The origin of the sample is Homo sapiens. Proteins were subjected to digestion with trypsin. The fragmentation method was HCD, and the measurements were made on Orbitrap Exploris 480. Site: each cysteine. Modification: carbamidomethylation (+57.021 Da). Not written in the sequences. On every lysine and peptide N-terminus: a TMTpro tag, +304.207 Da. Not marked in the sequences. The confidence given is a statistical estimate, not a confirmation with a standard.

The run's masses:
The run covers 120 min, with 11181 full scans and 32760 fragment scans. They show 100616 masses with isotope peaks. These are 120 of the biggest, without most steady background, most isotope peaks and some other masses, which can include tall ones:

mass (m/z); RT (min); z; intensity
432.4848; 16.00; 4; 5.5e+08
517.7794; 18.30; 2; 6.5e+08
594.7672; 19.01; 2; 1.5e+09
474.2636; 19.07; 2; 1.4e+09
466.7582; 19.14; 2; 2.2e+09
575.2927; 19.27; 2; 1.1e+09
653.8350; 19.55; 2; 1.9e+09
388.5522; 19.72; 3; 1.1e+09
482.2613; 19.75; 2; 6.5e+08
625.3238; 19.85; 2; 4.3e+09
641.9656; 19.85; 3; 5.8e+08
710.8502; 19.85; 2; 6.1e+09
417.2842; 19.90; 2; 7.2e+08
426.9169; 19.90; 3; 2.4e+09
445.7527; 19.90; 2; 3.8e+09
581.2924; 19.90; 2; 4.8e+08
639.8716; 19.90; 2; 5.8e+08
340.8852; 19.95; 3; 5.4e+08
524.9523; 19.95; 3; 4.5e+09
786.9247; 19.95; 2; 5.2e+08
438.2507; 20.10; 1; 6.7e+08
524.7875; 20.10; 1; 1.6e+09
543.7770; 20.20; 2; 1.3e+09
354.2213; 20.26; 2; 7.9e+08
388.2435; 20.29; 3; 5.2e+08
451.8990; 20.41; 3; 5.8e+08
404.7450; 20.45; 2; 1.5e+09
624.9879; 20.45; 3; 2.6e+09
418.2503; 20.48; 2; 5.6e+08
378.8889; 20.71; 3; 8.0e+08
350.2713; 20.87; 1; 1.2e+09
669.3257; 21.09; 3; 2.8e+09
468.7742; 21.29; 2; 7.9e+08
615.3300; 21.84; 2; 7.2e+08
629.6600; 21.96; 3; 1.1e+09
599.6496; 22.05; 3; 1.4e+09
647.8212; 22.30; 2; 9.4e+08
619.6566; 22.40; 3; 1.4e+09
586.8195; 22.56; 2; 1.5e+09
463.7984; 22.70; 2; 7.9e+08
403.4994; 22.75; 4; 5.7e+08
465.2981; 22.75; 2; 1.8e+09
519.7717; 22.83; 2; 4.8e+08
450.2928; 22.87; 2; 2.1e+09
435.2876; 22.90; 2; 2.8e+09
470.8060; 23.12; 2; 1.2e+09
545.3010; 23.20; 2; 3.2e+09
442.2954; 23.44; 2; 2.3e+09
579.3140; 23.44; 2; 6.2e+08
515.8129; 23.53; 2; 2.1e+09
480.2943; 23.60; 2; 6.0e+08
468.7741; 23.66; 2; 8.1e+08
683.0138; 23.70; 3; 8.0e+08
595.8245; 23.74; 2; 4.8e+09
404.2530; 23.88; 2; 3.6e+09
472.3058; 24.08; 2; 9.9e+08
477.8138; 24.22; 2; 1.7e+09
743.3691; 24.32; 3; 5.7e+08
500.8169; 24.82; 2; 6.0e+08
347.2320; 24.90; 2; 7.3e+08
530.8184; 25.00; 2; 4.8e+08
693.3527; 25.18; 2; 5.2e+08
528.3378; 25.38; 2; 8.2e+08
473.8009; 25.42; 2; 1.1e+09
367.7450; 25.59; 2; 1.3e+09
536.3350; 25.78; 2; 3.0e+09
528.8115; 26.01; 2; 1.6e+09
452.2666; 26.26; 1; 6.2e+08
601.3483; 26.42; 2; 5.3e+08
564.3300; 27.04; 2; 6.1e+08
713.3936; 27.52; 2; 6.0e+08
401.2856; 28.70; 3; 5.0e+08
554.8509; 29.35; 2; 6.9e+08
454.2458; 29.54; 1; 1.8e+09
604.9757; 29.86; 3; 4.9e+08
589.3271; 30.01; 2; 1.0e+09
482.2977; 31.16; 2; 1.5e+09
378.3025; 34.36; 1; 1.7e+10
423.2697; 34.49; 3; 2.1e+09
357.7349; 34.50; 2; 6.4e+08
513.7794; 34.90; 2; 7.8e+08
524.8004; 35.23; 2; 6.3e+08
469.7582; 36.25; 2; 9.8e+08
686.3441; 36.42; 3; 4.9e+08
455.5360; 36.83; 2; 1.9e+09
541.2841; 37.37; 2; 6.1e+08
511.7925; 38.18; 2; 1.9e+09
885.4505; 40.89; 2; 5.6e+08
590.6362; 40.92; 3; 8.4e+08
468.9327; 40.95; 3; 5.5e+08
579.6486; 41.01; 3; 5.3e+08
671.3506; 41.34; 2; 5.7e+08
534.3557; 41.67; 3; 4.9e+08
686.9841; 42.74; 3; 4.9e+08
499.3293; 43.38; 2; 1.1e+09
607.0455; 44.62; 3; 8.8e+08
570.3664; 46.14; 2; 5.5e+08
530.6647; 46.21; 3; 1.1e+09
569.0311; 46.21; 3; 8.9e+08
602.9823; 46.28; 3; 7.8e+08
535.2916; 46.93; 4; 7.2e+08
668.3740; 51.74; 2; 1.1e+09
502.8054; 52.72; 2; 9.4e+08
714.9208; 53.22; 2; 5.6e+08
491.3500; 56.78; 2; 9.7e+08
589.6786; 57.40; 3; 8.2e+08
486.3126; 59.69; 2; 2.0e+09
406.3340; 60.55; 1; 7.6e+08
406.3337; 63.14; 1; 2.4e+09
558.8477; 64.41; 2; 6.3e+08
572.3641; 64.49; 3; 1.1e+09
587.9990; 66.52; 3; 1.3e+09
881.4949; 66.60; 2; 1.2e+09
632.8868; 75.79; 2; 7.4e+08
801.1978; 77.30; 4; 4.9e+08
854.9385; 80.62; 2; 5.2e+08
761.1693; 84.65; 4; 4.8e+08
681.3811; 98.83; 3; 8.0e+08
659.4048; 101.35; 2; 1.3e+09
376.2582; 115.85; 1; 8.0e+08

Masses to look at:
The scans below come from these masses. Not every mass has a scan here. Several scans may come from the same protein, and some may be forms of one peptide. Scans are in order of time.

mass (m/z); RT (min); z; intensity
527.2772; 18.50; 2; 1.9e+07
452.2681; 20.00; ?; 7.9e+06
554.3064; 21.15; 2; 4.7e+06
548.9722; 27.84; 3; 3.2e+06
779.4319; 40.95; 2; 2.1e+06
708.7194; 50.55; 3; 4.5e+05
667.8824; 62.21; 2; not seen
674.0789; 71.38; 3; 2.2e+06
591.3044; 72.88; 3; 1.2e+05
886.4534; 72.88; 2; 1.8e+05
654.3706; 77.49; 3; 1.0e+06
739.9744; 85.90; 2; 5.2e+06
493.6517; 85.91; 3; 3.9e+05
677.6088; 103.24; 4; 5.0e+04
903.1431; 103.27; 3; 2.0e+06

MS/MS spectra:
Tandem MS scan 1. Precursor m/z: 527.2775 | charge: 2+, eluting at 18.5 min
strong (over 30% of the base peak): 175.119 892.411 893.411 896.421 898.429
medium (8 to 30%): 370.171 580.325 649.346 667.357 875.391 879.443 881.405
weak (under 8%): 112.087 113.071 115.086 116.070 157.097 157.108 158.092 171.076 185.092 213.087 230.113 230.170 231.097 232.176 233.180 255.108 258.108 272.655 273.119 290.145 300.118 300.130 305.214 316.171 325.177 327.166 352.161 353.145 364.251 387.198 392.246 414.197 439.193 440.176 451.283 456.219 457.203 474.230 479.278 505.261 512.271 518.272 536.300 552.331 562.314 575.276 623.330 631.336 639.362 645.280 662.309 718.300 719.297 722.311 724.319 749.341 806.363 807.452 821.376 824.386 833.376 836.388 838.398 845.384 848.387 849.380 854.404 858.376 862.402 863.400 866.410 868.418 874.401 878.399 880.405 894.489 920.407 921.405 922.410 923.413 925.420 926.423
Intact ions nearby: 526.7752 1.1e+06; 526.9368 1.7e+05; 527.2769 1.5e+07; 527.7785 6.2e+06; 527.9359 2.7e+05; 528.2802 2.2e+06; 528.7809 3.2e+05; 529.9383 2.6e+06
Candidates, best first:
#1 SSTSPDR: firm
From: Alpha-1B-glycoprotein (A1BG, P04217)
Explained peaks: y1+ 175.119, y2+ 290.145, y3+ 387.198, y4+ 474.230, y5+ 575.276, y6+ 662.309, b1+ 392.246, b2+ 479.278, b3+ 580.325, b4+ 667.357, b6+ 879.443, y1-H2O+ 157.108, y1-NH3+ 158.092, y2-NH3+ 273.119, y3-NH3+ 370.171, y4-H2O+ 456.219, y4-NH3+ 457.203, y6-NH3+ 645.280, b3-H2O+ 562.314, b4-H2O+ 649.346, a1+ 364.251, a2+ 451.283, a3+ 552.331, a4+ 639.362, precursor-H2O++ 518.272, int SPD 300.118, imm R-NH3 112.087, tag ion 305.214

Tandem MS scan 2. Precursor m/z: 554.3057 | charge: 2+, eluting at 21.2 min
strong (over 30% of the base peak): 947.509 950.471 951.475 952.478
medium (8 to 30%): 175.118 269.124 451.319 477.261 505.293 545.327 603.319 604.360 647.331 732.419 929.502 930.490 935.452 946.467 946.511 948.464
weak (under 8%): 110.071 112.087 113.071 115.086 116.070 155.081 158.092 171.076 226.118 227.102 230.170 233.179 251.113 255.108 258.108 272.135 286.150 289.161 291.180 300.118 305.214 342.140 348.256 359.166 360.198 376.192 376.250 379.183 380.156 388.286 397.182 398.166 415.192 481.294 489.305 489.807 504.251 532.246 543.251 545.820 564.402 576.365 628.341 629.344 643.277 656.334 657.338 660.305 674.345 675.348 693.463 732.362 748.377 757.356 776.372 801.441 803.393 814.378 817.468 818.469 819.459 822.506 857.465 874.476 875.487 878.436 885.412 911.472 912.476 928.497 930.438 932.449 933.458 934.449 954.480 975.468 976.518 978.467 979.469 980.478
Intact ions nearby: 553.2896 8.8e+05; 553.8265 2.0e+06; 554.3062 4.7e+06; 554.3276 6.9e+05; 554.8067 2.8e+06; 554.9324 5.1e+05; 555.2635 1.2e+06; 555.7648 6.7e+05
Candidates, best first:
#1 AEVQSNR: firm
From: Signal transducer and activator of transcription 5A (STAT5A, P42229) (or a close relative)
Explained peaks: y1+ 175.118, y2+ 289.161, y3+ 376.192, y4+ 504.251, y5+ 603.319, y6+ 732.362, b1+ 376.250, b2+ 505.293, b3+ 604.360, b4+ 732.419, y1-NH3+ 158.092, y2-NH3+ 272.135, y3-NH3+ 359.166, b5-H2O+ 801.441, a1+ 348.256, a3+ 576.365, imm R-NH3 112.087, tag ion 305.214

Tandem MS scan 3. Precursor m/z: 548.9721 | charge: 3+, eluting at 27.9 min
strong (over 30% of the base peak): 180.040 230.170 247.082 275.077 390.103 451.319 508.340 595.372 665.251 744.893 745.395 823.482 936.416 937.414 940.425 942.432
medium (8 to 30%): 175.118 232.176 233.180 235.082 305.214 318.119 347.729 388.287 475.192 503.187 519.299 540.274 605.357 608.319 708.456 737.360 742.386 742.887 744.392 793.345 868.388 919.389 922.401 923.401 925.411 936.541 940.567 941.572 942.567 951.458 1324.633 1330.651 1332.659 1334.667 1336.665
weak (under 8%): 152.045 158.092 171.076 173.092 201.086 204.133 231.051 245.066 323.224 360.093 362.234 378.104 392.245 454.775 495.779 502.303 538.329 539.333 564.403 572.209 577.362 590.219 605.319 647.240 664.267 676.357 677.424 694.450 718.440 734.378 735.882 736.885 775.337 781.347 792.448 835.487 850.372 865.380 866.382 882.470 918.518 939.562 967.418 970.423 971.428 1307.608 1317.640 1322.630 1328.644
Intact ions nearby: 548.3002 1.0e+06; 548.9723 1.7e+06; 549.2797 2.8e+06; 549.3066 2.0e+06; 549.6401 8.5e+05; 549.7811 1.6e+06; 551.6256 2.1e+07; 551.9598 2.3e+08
Candidates, best first:
#1 STDEVDSKR: tentative
From: Spectrin beta chain, non-erythrocytic 1 (SPTBN1, Q01082), if the peptide is right
Explained peaks: y1+ 175.118, y3+ 694.450, y3++ 347.729, y5++ 454.775, y6++ 519.299, b1+ 392.245, b3+ 608.319, b4+ 737.360, b6+ 951.458, y1-NH3+ 158.092, y3-NH3+ 677.424, y4-NH3+ 792.448, tag ion 305.214

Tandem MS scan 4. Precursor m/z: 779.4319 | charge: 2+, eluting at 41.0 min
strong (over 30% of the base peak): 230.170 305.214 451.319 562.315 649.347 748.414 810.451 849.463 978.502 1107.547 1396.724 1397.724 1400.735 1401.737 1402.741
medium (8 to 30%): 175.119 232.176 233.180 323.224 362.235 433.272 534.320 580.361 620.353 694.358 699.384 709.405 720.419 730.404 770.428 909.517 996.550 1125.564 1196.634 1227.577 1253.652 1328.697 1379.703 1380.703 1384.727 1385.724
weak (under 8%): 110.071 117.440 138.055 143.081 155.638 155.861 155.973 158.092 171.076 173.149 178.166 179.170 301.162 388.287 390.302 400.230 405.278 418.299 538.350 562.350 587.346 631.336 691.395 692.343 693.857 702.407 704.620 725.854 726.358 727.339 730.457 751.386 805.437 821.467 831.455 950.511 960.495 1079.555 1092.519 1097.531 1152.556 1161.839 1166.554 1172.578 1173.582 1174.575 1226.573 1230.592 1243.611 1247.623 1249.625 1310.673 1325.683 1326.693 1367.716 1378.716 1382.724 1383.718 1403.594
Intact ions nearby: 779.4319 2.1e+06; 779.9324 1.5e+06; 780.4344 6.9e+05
Candidates, best first:
#1 GAESVTEEK: firm
From: Signal transducer and activator of transcription 5A (STAT5A, P42229) (or a close relative)
Explained peaks: y1+ 451.319, y2+ 580.361, y3+ 709.405, y4+ 810.451, y5+ 909.517, y6+ 996.550, y8+ 1196.634, b1+ 362.235, b2+ 433.272, b3+ 562.315, b4+ 649.347, b5+ 748.414, b6+ 849.463, b7+ 978.502, b8+ 1107.547, y2-H2O+ 562.350, y3-H2O+ 691.395, b4-H2O+ 631.336, b5-H2O+ 730.404, b6-H2O+ 831.455, b7-H2O+ 960.495, a2+ 405.278, a3+ 534.320, a5+ 720.419, a6+ 821.467, a7+ 950.511, a8+ 1079.555, precursor-H2O++ 770.428, tag ion 305.214

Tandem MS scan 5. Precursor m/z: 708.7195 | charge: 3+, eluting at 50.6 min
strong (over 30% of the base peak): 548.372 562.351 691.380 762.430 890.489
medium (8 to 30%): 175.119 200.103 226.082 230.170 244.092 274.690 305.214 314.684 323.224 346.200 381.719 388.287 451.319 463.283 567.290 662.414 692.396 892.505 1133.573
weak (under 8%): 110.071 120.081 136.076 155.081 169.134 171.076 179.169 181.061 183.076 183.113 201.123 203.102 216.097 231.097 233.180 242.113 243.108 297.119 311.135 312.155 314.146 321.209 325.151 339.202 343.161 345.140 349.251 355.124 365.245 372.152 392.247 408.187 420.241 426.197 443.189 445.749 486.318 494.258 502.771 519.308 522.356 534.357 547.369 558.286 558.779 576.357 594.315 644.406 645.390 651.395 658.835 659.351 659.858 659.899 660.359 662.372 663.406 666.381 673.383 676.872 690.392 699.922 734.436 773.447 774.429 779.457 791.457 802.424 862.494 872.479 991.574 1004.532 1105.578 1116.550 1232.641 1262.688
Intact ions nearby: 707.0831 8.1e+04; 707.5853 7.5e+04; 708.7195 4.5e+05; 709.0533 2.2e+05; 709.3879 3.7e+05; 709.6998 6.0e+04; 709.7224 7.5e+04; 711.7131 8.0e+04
Candidates, best first:
#1 SAVEAQNEVTENPK: firm
From: Leucine-rich repeat flightless-interacting protein 1 (LRRFIP1, Q32MZ4)
Explained peaks: y1+ 451.319, y2+ 548.372, y2++ 274.690, y3+ 662.414, y4+ 791.457, y5+ 892.505, y6+ 991.574, b1+ 392.247, b2+ 463.283, b3+ 562.351, b5+ 762.430, b6+ 890.489, b7+ 1004.532, b8+ 1133.573, b9+ 1232.641, y3-H2O+ 644.406, y3-NH3+ 645.390, y4-H2O+ 773.447, y4-NH3+ 774.429, b4-H2O+ 673.383, b6-H2O+ 872.479, b8-NH3+ 1116.550, a3+ 534.357, a5+ 734.436, a6+ 862.494, a8+ 1105.578, int VT-H2O 183.113, int AQ 200.103, int VT 201.123, int TE-CO 203.102, int NE-CO 216.097, int NE-H2O 226.082, int TE 231.097, int QN 243.108, int NE 244.092, int AQN 314.146, int NEV-H2O 325.151, int NEV 343.161, int TEN 345.140, int QNE 372.152, int EAQN 443.189, tag ion 305.214

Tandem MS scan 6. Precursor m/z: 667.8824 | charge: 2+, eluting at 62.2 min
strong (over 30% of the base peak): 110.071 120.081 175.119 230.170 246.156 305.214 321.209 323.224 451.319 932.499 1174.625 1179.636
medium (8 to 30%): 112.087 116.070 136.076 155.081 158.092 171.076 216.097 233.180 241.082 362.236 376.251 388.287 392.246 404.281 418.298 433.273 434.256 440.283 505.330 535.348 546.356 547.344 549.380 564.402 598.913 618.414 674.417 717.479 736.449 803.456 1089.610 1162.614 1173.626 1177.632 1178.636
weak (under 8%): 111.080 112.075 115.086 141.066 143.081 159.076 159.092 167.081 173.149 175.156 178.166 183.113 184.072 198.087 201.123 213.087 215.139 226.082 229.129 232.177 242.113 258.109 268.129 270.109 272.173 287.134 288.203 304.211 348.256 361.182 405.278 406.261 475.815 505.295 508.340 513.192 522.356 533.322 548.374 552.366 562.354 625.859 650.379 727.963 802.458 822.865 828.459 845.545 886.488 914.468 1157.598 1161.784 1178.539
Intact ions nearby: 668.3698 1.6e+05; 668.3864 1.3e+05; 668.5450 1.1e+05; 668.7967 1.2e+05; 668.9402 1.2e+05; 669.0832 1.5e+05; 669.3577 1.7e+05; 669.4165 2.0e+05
Candidates, best first:
#1 SLLVGAEDAR: firm
From: BBSome complex member BBS2 (BBS2, Q9BXC9)
Explained peaks: y1+ 175.119, y2+ 246.156, y3+ 361.182, b1+ 392.246, b2+ 505.330, b3+ 618.414, b4+ 717.479, b6+ 845.545, b8+ 1089.610, y1-NH3+ 158.092, y2-NH3+ 229.129, imm R-NH3 112.087, tag ion 305.214

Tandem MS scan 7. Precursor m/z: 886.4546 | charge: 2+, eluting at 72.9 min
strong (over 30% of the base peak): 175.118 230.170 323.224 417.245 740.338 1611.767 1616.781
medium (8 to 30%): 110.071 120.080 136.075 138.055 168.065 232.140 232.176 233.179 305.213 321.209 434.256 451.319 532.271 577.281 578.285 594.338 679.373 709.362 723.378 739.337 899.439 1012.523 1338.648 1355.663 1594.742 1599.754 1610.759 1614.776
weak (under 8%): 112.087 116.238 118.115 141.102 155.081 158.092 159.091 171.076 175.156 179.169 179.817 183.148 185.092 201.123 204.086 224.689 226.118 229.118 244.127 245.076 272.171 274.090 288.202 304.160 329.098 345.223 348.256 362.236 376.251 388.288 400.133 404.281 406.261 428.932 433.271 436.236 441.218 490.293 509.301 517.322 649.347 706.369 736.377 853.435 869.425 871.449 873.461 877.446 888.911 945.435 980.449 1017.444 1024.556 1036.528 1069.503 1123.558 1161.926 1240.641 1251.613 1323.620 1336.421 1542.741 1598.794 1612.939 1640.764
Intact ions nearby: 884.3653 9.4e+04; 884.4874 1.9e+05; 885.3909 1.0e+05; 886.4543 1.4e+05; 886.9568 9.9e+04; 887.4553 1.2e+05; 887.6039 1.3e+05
Candidates, best first:
#1 ESQSYLVEDLER: firm
From: Apoptosis-associated speck-like protein containing a CARD (PYCARD, Q9ULZ3)
Explained peaks: y1+ 175.118, y2+ 304.160, y3+ 417.245, y4+ 532.271, y7+ 873.461, y8+ 1036.528, y9+ 1123.558, y10+ 1251.613, y11+ 1338.648, b1+ 434.256, b3+ 649.347, b4+ 736.377, b5+ 899.439, b6+ 1012.523, b8+ 1240.641, b9+ 1355.663, y1-NH3+ 158.092, a1+ 406.261, a5+ 871.449, precursor-H2O++ 877.446, imm R-NH3 112.087, imm Y 136.075, tag ion 305.213

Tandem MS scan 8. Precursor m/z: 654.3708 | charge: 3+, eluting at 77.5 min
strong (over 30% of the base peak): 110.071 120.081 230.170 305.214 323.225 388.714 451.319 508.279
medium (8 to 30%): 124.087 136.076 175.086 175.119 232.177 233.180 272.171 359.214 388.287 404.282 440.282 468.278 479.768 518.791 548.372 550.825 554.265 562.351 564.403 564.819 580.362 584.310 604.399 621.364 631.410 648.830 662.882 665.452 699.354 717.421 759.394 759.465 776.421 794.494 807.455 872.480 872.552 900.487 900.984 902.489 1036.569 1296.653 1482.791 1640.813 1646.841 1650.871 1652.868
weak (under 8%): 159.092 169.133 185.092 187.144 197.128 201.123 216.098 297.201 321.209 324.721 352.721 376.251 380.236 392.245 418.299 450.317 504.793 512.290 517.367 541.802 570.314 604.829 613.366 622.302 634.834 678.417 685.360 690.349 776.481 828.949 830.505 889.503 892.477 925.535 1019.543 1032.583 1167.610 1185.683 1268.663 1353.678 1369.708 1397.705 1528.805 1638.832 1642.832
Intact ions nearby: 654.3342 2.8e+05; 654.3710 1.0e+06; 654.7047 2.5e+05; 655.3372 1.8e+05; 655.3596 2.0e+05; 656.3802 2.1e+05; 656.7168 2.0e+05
Candidates, best first:
#1 AREDIFMETLK: firm
From: Zinc-alpha-2-glycoprotein (AZGP1, P25311)
Explained peaks: y1+ 451.319, y2+ 564.403, y3+ 665.452, y4+ 794.494, y5+ 925.535, y7+ 1185.683, b1+ 376.251, b4+ 776.421, b4++ 388.714, b5+ 889.503, b6+ 1036.569, b6++ 518.791, b7+ 1167.610, b7++ 584.310, b8+ 1296.653, b8++ 648.830, b9+ 1397.705, b9++ 699.354, y4-H2O+ 776.481, b4-NH3+ 759.394, b5-NH3+ 872.480, b6-NH3+ 1019.543, b9-H2O++ 690.349, a8+ 1268.663, a9+ 1369.708, imm F 120.081, tag ion 305.214

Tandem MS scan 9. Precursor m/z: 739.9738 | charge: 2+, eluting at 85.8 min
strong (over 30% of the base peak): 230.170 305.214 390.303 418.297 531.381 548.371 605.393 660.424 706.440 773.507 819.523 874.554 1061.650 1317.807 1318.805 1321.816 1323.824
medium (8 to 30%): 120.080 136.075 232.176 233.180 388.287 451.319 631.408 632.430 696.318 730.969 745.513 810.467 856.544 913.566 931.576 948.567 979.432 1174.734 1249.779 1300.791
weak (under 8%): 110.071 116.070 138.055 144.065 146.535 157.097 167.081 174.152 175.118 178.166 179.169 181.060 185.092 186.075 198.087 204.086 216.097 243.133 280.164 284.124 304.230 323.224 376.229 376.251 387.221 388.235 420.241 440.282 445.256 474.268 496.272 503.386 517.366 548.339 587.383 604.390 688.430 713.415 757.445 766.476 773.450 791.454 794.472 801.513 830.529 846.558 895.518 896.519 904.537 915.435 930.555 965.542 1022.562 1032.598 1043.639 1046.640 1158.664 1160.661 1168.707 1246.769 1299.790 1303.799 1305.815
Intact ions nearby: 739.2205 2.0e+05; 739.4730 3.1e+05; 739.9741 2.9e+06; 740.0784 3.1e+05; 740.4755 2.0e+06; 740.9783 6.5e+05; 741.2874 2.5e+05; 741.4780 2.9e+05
Candidates, best first:
#1 LLELTGPK: firm
From: Alpha-1B-glycoprotein (A1BG, P04217)
Explained peaks: y1+ 451.319, y2+ 548.371, y3+ 605.393, y4+ 706.440, y5+ 819.523, y6+ 948.567, y7+ 1061.650, b1+ 418.297, b2+ 531.381, b3+ 660.424, b4+ 773.507, b5+ 874.554, b6+ 931.576, y3-H2O+ 587.383, y4-H2O+ 688.430, y5-H2O+ 801.513, y6-H2O+ 930.555, y7-H2O+ 1043.639, b5-H2O+ 856.544, b6-H2O+ 913.566, a1+ 390.303, a2+ 503.386, a3+ 632.430, a4+ 745.513, a5+ 846.558, precursor-H2O++ 730.969, int LE 243.133, tag ion 305.214

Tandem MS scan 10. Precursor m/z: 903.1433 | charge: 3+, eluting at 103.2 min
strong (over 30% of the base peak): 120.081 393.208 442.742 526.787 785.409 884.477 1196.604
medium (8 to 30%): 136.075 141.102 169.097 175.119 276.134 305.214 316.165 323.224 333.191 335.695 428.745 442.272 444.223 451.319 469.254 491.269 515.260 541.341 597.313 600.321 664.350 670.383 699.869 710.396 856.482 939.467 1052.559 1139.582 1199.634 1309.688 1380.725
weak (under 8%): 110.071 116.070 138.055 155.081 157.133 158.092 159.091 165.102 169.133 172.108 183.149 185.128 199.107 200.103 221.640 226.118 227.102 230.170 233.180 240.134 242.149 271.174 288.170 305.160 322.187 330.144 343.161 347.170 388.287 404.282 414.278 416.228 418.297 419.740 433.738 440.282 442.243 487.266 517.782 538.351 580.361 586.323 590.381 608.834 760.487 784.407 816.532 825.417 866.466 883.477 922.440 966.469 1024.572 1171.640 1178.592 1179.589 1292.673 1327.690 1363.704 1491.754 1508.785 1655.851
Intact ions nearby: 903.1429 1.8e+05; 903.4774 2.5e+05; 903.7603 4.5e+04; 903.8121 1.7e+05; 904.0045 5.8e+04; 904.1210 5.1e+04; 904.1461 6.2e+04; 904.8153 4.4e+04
Candidates, best first:
#1 HVEDVPAFQALGSLNDLQFFR: firm
From: Zinc-alpha-2-glycoprotein (AZGP1, P25311)
Explained peaks: y1+ 175.119, y2+ 322.187, y3+ 469.254, y4+ 597.313, y5+ 710.396, y6+ 825.417, y7+ 939.467, y9+ 1139.582, y10+ 1196.604, y11+ 1309.688, y12+ 1380.725, y13+ 1508.785, b1+ 442.272, b1++ 221.640, b2+ 541.341, b2++ 271.174, b3+ 670.383, b3++ 335.695, b4+ 785.409, b4++ 393.208, b5+ 884.477, b5++ 442.742, b6++ 491.269, b7+ 1052.559, b7++ 526.787, b8+ 1199.634, b8++ 600.321, b9+ 1327.690, b9++ 664.350, b10++ 699.869, y1-NH3+ 158.092, y2-NH3+ 305.160, y7-NH3+ 922.440, y10-H2O+ 1178.592, y12-NH3+ 1363.704, y13-NH3+ 1491.754, b5-H2O+ 866.466, b5-H2O++ 433.738, b7-H2O++ 517.782, a1+ 414.278, a5+ 856.482, a7+ 1024.572, a8+ 1171.640, int PA-CO 141.102, int AL-CO 157.133, int PA 169.097, int QA-CO 172.108, int AL 185.128, int QA 200.103, int LQ 242.149, int FQ 276.134, int PAF 316.165, int LND 343.161, int AFQ 347.170, int PAFQ 444.223, int PAFQA 515.260, imm H 110.071, imm F 120.081, tag ion 305.214

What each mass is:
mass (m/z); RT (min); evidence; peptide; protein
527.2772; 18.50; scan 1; SSTSPDR; A1BG
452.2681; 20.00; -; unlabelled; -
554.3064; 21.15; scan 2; AEVQSNR; STAT5A (or a close relative)
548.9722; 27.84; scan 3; STDEVDSKR (only a guess); SPTBN1, if the peptide is right
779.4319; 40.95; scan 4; GAESVTEEK; STAT5A (or a close relative)
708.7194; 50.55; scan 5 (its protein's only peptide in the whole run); SAVEAQNEVTENPK; LRRFIP1 (rests on one peptide)
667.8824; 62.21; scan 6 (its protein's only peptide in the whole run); SLLVGAEDAR; BBS2 (rests on one peptide)
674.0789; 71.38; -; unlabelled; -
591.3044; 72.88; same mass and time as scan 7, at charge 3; ESQSYLVEDLER; PYCARD
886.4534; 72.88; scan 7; ESQSYLVEDLER; PYCARD
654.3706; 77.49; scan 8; AREDIFMETLK; AZGP1
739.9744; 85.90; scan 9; LLELTGPK; A1BG
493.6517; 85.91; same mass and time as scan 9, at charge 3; LLELTGPK; A1BG
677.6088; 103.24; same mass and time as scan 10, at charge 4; HVEDVPAFQALGSLNDLQFFR; AZGP1
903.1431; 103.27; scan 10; HVEDVPAFQALGSLNDLQFFR; AZGP1

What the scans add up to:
- Scans 1 and 9: 2 peptides of Alpha-1B-glycoprotein (A1BG, P04217). These scans cover residues 107-114 and 255-261 of its 495 residues.
- Scans 2 and 4: 2 peptides of Signal transducer and activator of transcription 5A (STAT5A, P42229). These scans cover residues 431-439 and 517-523 of its 794 residues. Each could also come from a close relative.
- Scans 8 and 10: 2 peptides of Zinc-alpha-2-glycoprotein (AZGP1, P25311). These scans cover residues 40-60 and 92-102 of its 298 residues.